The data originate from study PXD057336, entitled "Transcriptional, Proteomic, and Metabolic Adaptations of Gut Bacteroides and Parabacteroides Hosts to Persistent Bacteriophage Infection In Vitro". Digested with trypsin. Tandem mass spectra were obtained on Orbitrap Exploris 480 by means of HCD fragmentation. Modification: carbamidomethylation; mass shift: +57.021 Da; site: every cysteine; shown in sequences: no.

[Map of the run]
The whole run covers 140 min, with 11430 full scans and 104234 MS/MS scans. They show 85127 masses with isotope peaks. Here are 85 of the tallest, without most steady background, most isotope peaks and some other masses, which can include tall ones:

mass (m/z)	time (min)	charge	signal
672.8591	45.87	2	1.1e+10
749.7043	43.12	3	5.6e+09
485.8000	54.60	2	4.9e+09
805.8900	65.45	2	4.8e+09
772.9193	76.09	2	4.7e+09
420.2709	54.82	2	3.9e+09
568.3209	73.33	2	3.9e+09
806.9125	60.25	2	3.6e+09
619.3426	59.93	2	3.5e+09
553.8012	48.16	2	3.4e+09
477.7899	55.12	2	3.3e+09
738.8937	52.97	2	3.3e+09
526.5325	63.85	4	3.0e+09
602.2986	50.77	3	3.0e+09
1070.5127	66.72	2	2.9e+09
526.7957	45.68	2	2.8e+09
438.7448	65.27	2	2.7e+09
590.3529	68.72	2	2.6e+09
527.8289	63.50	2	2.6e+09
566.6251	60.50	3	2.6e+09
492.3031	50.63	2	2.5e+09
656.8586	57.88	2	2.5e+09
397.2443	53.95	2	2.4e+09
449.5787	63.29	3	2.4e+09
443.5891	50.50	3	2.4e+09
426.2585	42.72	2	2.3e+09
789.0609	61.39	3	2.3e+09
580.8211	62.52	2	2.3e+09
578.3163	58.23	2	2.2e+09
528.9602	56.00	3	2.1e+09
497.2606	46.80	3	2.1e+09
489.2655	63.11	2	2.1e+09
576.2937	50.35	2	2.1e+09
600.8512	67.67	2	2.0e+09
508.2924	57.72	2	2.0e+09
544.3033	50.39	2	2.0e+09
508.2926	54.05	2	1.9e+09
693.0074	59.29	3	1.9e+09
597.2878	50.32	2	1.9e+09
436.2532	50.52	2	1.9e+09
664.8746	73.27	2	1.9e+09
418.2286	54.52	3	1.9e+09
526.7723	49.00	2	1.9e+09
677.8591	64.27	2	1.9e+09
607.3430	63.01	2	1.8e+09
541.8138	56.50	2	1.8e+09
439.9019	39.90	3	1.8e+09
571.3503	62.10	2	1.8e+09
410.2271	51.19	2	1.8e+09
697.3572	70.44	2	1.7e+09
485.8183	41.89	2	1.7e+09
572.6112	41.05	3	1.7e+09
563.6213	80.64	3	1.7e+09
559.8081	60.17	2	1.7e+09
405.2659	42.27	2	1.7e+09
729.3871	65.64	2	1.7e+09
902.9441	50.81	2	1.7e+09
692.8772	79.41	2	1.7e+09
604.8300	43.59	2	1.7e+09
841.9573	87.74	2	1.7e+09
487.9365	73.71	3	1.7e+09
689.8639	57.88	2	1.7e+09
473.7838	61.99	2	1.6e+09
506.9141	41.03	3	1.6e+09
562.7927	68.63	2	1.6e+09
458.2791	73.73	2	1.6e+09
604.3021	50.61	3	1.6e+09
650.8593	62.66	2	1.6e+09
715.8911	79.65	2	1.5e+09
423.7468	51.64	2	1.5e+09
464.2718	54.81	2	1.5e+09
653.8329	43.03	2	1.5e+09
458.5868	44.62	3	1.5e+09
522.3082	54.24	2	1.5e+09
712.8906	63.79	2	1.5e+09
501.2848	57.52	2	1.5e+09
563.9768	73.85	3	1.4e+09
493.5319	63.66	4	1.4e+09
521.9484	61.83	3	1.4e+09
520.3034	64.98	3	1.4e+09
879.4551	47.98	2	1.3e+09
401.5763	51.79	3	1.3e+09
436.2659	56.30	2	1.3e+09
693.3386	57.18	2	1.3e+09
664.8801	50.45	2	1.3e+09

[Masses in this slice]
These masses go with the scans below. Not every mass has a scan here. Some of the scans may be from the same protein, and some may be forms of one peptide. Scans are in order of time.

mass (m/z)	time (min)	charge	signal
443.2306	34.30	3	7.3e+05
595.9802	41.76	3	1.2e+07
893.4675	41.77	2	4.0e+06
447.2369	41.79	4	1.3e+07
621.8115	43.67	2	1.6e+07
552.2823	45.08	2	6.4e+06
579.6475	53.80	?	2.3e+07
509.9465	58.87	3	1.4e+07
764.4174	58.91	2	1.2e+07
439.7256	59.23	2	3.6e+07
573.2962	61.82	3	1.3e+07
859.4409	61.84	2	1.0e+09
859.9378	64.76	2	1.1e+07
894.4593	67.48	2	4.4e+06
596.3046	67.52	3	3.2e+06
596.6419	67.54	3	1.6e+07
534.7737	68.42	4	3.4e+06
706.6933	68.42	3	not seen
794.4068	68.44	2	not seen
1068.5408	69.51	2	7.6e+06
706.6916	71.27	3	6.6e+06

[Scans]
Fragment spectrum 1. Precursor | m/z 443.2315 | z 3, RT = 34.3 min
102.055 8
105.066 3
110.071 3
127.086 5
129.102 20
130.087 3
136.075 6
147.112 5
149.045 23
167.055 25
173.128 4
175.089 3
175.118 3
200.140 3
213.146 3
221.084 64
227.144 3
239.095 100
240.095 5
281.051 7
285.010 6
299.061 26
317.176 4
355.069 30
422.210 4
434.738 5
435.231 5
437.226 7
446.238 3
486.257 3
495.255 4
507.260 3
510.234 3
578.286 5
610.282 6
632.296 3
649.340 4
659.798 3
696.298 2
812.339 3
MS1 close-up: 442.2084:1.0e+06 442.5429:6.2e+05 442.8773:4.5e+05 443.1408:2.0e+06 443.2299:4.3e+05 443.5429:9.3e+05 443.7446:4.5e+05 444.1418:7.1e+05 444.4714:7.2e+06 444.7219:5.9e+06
Ranked matches: {"ENLKGHAAICSK": "probable"}
Peak identities:
- y1, 147.11
- y4, 507.26
- y6, 649.34
- y8(2+), 422.21
- y9(2+), 486.26
- y1-H2O, 129.10
- y1-NH3, 130.09
- a1, 102.06
- precursor-H2O(3+), 437.23
- Imm-H, 110.07

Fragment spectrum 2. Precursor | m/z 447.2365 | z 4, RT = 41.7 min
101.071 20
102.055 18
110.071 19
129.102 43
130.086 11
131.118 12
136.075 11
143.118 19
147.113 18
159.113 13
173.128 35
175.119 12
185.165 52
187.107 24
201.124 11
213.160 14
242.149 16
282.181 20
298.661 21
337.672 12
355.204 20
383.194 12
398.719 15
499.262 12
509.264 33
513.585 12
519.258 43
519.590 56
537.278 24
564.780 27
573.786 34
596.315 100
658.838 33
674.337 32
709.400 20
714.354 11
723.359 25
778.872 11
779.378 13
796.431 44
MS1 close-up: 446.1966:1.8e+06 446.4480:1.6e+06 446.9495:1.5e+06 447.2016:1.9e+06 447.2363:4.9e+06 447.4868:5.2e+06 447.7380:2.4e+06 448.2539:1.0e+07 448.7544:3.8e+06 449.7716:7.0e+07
Ranked matches: {"VLQEGIETNKHNFTR": "secure"}
Peak identities:
- y1, 175.12
- y4, 537.28
- y5, 674.34
- y5(2+), 337.67
- y8(2+), 509.26
- y9(2+), 573.79
- y11(2+), 658.84
- y12(2+), 723.36
- b2, 213.16
- y9-H2O(2+), 564.78
- y12-H2O(2+), 714.35
- y13-NH3(2+), 778.87
- a2, 185.17
- Imm-Q, 101.07
- Imm-E, 102.06
- Imm-H, 110.07
- y13-NH3(2+)+i, 779.38

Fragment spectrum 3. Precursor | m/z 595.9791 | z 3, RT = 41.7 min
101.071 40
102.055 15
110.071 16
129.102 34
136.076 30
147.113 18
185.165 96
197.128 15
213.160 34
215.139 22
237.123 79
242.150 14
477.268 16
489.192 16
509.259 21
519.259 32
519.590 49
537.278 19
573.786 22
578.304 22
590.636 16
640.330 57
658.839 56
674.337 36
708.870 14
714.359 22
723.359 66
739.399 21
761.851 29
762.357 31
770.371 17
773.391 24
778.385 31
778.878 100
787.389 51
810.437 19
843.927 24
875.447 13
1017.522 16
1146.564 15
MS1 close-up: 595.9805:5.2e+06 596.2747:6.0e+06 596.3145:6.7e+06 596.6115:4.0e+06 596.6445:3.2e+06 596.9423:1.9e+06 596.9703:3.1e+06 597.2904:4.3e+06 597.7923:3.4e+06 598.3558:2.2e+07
The same neutral mass as scan 2, at another charge and at about the same time. The peaks in common include scan 2's b2, y4, y5, y8(2+), y9(2+), y11(2+) and y12(2+).
Ranked matches: {"VLQEGIETNKHNFTR": "secure"}
Peak identities:
- y4, 537.28
- y5, 674.34
- y8, 1017.52
- y8(2+), 509.26
- y9, 1146.56
- y9(2+), 573.79
- y11(2+), 658.84
- y12(2+), 723.36
- y13(2+), 787.39
- y14(2+), 843.93
- b2, 213.16
- y12-H2O(2+), 714.36
- y13-H2O(2+), 778.39
- y13-NH3(2+), 778.88
- a2, 185.17
- internal-LQ, 242.15
- Imm-Q, 101.07
- Imm-E, 102.06
- Imm-H, 110.07
Likely interfering peptide: TYGGHGEQM[+15.9949]AVYASTAK/3 at m/z 596.27, with y1 147.11, y5 477.27, y6 640.33, y7 739.40, y8 810.44

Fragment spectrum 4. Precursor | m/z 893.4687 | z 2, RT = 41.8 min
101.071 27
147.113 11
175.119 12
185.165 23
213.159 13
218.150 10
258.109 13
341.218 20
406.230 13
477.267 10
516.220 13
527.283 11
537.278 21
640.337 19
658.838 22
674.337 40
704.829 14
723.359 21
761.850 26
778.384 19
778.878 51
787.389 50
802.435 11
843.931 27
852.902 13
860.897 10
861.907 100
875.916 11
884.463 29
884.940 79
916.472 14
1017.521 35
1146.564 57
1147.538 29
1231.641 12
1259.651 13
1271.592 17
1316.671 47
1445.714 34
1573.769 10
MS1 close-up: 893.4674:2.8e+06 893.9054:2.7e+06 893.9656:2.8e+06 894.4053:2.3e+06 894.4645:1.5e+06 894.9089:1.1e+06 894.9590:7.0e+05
The same neutral mass as scan 2, in a different charge state and at about the same time. Recurring here: scan 2's b2, y1, y4, y5, y11(2+) and y12(2+).
Ranked matches: {"VLQEGIETNKHNFTR": "secure"}
Peak identities:
- y1, 175.12
- y4, 537.28
- y5, 674.34
- y6, 802.44
- y7, 916.47
- y8, 1017.52
- y9, 1146.56
- y10, 1259.65
- y11, 1316.67
- y11(2+), 658.84
- y12, 1445.71
- y12(2+), 723.36
- y13, 1573.77
- y13(2+), 787.39
- y14(2+), 843.93
- b2, 213.16
- b3, 341.22
- b5, 527.28
- y13-H2O(2+), 778.38
- y13-NH3(2+), 778.88
- b11-H2O, 1231.64
- a2, 185.17
- precursor-H2O(2+), 884.46
- internal-QE, 258.11
- Imm-Q, 101.07
Likely interfering peptide: TYGGHGEQM[+15.9949]AVYASTAK/2 at m/z 893.91, with y1 147.11, y2 218.15, y4 406.23, y5 477.27, b5 516.22, y12 1271.59

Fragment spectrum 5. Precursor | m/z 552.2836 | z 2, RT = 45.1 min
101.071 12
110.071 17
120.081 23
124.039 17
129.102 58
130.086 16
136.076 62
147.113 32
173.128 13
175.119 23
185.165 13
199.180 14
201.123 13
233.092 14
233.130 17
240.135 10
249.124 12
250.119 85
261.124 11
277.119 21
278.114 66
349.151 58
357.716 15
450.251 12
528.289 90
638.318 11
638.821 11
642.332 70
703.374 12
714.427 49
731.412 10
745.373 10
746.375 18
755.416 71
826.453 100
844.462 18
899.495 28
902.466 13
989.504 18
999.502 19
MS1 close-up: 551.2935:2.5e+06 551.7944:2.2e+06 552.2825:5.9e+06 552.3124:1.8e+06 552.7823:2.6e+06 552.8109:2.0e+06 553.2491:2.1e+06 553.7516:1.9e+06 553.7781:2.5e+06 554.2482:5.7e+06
Ranked matches: {"NYALNPAANR": "secure"}
Peak identities:
- y1, 175.12
- y5, 528.29
- y6, 642.33
- y7, 755.42
- y8, 826.45
- b2, 278.11
- b3, 349.15
- a2, 250.12
- internal-PAA, 240.14
- Imm-Y, 136.08

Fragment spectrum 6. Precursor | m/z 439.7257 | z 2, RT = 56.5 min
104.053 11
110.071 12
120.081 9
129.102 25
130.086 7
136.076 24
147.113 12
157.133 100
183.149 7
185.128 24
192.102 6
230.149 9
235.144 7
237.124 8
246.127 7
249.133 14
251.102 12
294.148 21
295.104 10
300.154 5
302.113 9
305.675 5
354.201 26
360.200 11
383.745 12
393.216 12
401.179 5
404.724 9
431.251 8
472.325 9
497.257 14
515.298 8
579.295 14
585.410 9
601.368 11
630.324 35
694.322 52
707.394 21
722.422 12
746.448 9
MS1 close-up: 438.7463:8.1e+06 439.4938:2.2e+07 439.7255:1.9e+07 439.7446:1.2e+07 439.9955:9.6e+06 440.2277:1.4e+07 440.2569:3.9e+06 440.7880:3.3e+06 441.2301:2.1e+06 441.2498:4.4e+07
Ranked matches: {"ALDWVM[+15.9949]K": "secure"}
Peak identities:
- y1, 147.11
- y2, 294.15
- y3, 393.22
- y4, 579.30
- y5, 694.32
- b2, 185.13
- b3, 300.15
- y1-H2O, 129.10
- y1-NH3, 130.09
- y2-CH4SO, 230.15
- y4-CH4SO, 515.30
- y5-CH4SO, 630.32
- a2, 157.13
- internal-DW, 302.11
- internal-DWV, 401.18
- Imm-M, 104.05

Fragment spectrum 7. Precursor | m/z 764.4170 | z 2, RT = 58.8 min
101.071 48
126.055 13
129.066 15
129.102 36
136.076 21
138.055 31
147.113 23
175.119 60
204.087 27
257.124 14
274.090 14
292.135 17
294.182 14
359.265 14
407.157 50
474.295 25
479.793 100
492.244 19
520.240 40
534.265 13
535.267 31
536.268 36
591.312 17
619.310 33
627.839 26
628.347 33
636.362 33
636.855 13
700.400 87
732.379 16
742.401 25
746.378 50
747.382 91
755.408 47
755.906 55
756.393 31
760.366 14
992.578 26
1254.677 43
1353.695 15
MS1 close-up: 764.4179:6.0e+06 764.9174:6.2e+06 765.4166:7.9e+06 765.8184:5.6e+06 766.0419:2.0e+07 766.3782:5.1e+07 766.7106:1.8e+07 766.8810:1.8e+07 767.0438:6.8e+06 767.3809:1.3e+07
Ranked matches: {"GAQPTDTVRNILSR": "probable"}
Peak identities:
- y1, 175.12
- y8(2+), 479.79
- y11(2+), 636.36
- b2, 129.07
- b3, 257.12
- y11-NH3, 1254.68
- y11-NH3(2+), 627.84
- a2, 101.07
- precursor-H2O(2+), 755.41
- precursor-NH3(2+), 755.91

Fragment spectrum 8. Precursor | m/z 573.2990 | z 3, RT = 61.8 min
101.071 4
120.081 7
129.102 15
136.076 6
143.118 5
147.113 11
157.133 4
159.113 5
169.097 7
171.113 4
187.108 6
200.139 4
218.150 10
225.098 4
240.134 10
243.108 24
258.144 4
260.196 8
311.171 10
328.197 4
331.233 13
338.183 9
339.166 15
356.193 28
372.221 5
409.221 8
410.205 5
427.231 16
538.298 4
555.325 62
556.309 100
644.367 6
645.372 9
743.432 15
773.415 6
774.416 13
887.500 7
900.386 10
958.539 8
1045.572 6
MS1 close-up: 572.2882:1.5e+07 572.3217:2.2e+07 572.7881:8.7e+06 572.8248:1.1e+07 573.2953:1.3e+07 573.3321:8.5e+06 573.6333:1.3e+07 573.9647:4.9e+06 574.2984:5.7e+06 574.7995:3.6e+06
Ranked matches: {"IGTYNPNTNPATVDLK": "probable"}
Peak identities:
- y1, 147.11
- y2, 260.20
- y7, 743.43
- y7(2+), 372.22
- y9, 958.54
- b2, 171.11
- y1-H2O, 129.10
- a2, 143.12
- Imm-Y, 136.08

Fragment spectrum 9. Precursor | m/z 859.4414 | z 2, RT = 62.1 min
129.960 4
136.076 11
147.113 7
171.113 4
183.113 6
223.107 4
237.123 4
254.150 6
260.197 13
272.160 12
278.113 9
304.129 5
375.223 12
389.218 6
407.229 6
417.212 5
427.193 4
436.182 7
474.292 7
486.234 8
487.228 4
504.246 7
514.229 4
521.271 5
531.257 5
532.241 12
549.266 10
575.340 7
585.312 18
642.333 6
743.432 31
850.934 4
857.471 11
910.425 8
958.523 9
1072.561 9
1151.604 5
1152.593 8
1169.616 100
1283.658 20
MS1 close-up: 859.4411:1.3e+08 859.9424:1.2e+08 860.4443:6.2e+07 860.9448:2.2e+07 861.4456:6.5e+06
The same neutral mass as scan 8, in a different charge state and at about the same time. Shared peaks include that scan's b2, y1, y2, y7 and y9.
Ranked matches: {"IGTYNPNTNPATVDLK": "secure"}
Peak identities:
- y1, 147.11
- y2, 260.20
- y3, 375.22
- y4, 474.29
- y5, 575.34
- y7, 743.43
- y8, 857.47
- y9, 958.52
- y10, 1072.56
- y11, 1169.62
- y11(2+), 585.31
- y12, 1283.66
- y12(2+), 642.33
- b2, 171.11
- b3, 272.16
- b5, 549.27
- y11-H2O, 1151.60
- y11-NH3, 1152.59
- b3-H2O, 254.15
- b4-H2O, 417.21
- b5-H2O, 531.26
- b5-NH3, 532.24
- a5, 521.27
- precursor-NH3(2+), 850.93
- internal-YN, 278.11
- internal-NPNT, 427.19
- internal-GTYN, 436.18
- Imm-Y, 136.08

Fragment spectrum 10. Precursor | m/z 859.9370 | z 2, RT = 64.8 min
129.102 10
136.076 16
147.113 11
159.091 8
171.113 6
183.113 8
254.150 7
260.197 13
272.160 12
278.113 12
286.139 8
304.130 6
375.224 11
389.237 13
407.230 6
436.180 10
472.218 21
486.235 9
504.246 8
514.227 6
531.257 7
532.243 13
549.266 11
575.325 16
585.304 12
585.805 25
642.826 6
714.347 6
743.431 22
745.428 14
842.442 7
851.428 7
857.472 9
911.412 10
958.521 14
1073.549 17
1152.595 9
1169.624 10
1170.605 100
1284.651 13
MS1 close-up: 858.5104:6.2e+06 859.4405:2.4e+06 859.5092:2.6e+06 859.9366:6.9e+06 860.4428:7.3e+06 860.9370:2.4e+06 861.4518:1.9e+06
Against scan 8, this peptide measures about 0.98 Da heavier. Shared peaks include scan 8's b2, y1, y2, y7 and y9.
Ranked matches: {"IGTYNPN[+0.9840]TNPATVDLK": "secure"}
Peak identities:
- y1, 147.11
- y2, 260.20
- y3, 375.22
- y7, 743.43
- y8, 857.47
- y9, 958.52
- y10, 1073.55
- y11, 1170.61
- y11(2+), 585.81
- y12, 1284.65
- y12(2+), 642.83
- b2, 171.11
- b3, 272.16
- b5, 549.27
- y1-H2O, 129.10
- y11-H2O, 1152.60
- b3-H2O, 254.15
- b5-H2O, 531.26
- b5-NH3, 532.24
- precursor-NH3(2+), 851.43
- internal-YN, 278.11
- internal-GTYN, 436.18
- Imm-Y, 136.08

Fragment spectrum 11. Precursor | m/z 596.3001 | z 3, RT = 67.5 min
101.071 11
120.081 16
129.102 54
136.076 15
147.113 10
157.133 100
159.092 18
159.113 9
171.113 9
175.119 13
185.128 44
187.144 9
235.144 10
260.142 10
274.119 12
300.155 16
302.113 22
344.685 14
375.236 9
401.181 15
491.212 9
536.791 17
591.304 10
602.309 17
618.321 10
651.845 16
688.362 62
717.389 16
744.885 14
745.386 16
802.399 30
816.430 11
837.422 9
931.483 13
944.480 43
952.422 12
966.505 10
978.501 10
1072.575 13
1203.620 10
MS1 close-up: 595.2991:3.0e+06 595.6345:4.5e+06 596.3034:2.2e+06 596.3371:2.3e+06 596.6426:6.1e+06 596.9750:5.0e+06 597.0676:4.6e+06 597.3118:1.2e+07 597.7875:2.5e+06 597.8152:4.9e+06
Ranked matches: unidentified

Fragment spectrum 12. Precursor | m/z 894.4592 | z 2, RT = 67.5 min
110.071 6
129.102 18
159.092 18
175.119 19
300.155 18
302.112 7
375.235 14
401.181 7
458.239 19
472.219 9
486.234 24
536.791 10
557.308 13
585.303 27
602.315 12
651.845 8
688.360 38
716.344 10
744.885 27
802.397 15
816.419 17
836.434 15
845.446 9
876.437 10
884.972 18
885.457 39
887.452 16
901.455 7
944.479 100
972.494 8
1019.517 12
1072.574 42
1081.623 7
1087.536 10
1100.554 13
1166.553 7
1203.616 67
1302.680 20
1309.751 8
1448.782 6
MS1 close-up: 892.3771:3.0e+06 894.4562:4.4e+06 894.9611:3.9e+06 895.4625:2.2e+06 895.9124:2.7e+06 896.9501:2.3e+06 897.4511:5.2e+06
Compared with scan 6, the neutral mass is about 909.47 Da heavier. Shared peaks include that scan's b3. Shifted by that mass: scan 6's y2 to 1203.62 (y11 here), y3 to 1302.68 (y12 here).
Ranked matches: {"ALDWVMKGAQPTDTVR": "secure"}
Peak identities:
- y1, 175.12
- y3, 375.24
- y6, 688.36
- y7, 816.42
- y8, 887.45
- y9, 944.48
- y10, 1072.57
- y10(2+), 536.79
- y11, 1203.62
- y11(2+), 602.32
- y12, 1302.68
- y12(2+), 651.85
- y13(2+), 744.89
- y14(2+), 802.40
- b3, 300.16
- b4, 486.23
- b5, 585.30
- b6, 716.34
- b8, 901.46
- b9, 972.49
- b10, 1100.55
- a4, 458.24
- a5, 557.31
- precursor-H2O(2+), 885.46
- internal-DW, 302.11
- internal-DWV, 401.18
- Imm-W, 159.09

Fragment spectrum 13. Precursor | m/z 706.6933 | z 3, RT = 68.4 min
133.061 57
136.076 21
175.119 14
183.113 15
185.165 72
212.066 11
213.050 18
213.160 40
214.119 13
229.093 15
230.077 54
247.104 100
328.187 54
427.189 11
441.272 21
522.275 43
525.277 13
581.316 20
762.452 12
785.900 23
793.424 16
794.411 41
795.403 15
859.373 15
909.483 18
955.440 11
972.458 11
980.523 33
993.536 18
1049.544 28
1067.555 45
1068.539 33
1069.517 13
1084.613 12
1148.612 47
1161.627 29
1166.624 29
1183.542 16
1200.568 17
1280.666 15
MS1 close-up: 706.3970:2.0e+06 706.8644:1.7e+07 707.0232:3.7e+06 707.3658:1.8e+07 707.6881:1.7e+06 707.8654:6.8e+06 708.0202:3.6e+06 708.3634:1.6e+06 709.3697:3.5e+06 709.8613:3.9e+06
Ranked matches: {"IGT[-18.0106]YNPNTNPATVDLKFDR": "outside chance"}
Peak identities:
- y1, 175.12
- y6, 793.42
- y8, 993.54
- y10, 1161.63
- y10(2+), 581.32
- y14(2+), 794.41
- y14-NH3(2+), 785.90
- Imm-Y, 136.08

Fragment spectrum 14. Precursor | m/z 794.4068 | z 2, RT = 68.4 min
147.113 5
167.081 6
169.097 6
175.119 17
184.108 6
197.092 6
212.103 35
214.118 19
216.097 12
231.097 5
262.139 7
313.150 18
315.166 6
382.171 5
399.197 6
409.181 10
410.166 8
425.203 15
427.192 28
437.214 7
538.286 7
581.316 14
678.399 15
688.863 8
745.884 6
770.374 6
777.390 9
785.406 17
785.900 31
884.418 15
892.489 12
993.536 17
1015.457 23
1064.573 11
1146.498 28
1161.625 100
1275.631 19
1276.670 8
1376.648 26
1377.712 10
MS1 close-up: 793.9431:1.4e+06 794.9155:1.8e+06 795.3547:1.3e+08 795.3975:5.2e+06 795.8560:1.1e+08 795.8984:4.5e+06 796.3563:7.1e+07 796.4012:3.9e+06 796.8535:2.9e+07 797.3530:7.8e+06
Ranked matches: {"PNTNPATVDLKFDR": "secure"}
Peak identities:
- y1, 175.12
- y3, 437.21
- y5, 678.40
- y7, 892.49
- y8, 993.54
- y9, 1064.57
- y10, 1161.63
- y10(2+), 581.32
- y12(2+), 688.86
- y13(2+), 745.88
- b2, 212.10
- b3, 313.15
- b4, 427.19
- b4-H2O, 409.18
- b4-NH3, 410.17
- b8-H2O, 777.39
- a2, 184.11
- a4, 399.20
- precursor-H2O(2+), 785.41
- precursor-NH3(2+), 785.90
- internal-PA, 169.10
- internal-NT, 216.10

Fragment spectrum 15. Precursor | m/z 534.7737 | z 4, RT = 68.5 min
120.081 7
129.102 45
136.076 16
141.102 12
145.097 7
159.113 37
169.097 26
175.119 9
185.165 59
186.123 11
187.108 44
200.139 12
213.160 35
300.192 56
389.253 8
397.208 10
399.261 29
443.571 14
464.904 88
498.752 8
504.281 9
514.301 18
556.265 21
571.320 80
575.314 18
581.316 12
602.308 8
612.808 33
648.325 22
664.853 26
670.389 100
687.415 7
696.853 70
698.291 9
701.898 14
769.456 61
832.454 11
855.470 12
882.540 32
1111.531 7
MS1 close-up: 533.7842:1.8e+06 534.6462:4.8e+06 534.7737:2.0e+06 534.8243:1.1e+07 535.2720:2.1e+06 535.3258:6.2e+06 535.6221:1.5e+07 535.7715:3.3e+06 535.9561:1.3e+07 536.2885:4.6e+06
Ranked matches: {"IGTYNPNTNPATVDLKFDR": "uncertain"}
Peak identities:
- y1, 175.12
- y6(2+), 397.21
- y10(2+), 581.32
- Imm-F, 120.08
- Imm-Y, 136.08
Likely interfering peptide: SVIVVGPELR/2 at m/z 534.82, with b2 187.11, b3 300.19, b4 399.26, y4 514.30, y5 571.32, y6 670.39, y7 769.46, y8 882.54

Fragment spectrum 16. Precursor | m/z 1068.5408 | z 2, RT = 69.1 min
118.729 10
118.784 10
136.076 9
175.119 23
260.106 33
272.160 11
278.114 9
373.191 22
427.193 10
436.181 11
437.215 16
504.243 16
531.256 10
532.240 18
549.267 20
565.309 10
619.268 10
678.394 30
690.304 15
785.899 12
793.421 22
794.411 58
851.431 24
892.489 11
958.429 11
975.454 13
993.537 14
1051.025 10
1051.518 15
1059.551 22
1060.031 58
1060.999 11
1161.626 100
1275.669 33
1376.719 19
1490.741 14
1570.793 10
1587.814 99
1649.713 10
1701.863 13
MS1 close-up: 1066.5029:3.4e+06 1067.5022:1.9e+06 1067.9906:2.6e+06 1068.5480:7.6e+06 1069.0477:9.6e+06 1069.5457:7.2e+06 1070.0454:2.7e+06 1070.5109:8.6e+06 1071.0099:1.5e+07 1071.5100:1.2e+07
Compared with scan 8, this peptide measures about 418.19 Da heavier. Shifted by that mass: scan 8's y1 to 565.31 (y4 here), y2 to 678.39 (y5 here), y7 to 1161.63 (y10 here), y9 to 1376.72 (y12 here).
Ranked matches: {"IGTYNPNTNPATVDLKFDR": "secure"}
Peak identities:
- y1, 175.12
- y3, 437.22
- y4, 565.31
- y5, 678.39
- y6, 793.42
- y7, 892.49
- y8, 993.54
- y10, 1161.63
- y11, 1275.67
- y12, 1376.72
- y14, 1587.81
- y14(2+), 794.41
- y15, 1701.86
- y15(2+), 851.43
- b3, 272.16
- b5, 549.27
- b9, 975.45
- y14-NH3, 1570.79
- y14-NH3(2+), 785.90
- b5-H2O, 531.26
- b5-NH3, 532.24
- b9-NH3, 958.43
- precursor-NH3(2+), 1060.03
- internal-YN, 278.11
- internal-NPNT, 427.19
- internal-GTYN, 436.18
- Imm-Y, 136.08

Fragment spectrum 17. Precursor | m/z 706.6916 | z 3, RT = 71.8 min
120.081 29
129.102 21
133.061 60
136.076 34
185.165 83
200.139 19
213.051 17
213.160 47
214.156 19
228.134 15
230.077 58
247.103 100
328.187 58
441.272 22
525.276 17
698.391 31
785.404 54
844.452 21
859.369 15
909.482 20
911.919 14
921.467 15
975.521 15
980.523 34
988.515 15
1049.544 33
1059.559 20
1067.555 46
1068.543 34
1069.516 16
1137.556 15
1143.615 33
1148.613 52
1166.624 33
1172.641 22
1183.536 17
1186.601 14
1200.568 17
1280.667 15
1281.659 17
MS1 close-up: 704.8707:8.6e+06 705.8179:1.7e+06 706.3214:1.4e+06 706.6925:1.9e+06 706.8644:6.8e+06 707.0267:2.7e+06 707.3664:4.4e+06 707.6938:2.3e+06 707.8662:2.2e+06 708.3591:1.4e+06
Ranked matches: {"IGTYNPNTNPATVDLKFD[-18.0106]R": "outside chance", "IGTYNPNTNPATVD[-18.0106]LKFDR": "outside chance", "IGTYNPNTNPAT[-18.0106]VDLKFDR": "outside chance"}
Peak identities (top candidate):
- y8, 975.52
- y10, 1143.62
- y14(2+), 785.40
- Imm-F, 120.08
- Imm-Y, 136.08

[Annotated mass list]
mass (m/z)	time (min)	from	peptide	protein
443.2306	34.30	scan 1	ENLKGHAAICSK	prephenate dehydratase (A0A415MWT9)
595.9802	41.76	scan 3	VLQEGIETNKHNFTR	prephenate dehydratase (A0A415MWT9)
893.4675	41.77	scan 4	VLQEGIETNKHNFTR	prephenate dehydratase (A0A415MWT9)
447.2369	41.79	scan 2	VLQEGIETNKHNFTR	prephenate dehydratase (A0A415MWT9)
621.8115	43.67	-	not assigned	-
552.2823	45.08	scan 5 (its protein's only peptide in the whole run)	NYALNPAANR	Pentapeptide repeats (8 copies) (A0A6N2XKH1) (rests on one peptide)
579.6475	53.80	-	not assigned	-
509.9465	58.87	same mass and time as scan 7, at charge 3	GAQPTDTVRNILSR	rpsP
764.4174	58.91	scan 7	GAQPTDTVRNILSR	rpsP
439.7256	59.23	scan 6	ALDWVM[+15.9949]K	rpsP
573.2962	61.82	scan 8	IGTYNPNTNPATVDLK	rpsP
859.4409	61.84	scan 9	IGTYNPNTNPATVDLK	rpsP
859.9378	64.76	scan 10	IGTYNPN[+0.9840]TNPATVDLK	rpsP
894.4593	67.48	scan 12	ALDWVMKGAQPTDTVR	rpsP
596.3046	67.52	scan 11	not assigned	-
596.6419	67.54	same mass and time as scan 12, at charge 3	ALDWVMKGAQPTDTVR	rpsP
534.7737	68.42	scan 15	IGTYNPNTNPATVDLKFDR (uncertain)	rpsP, if the peptide is right
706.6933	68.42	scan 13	IGT[-18.0106]YNPNTNPATVDLKFDR (only a guess)	rpsP, if the peptide is right
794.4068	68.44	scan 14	PNTNPATVDLKFDR	rpsP
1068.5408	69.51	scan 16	IGTYNPNTNPATVDLKFDR	rpsP
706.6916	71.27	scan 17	IGTYNPNTNPATVDLKFD[-18.0106]R (only a guess)	rpsP, if the peptide is right

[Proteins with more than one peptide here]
- Scans 1, 2, 3 and 4: 2 peptides of prephenate dehydratase (DWZ95_21860, A0A415MWT9, Bacteroides intestinalis). These scans cover residues 140-151 and 161-175 of its 282 residues.
- Scans 6, 7, 8, 9, 10, 12, 14 and 16: 6 peptides of Small ribosomal subunit protein bS16 (rpsP, A0AB37MEI3, Bacteroides intestinalis). These scans cover residues 37-76 of its 184 residues. Scans 13, 15 and 17 may belong here too.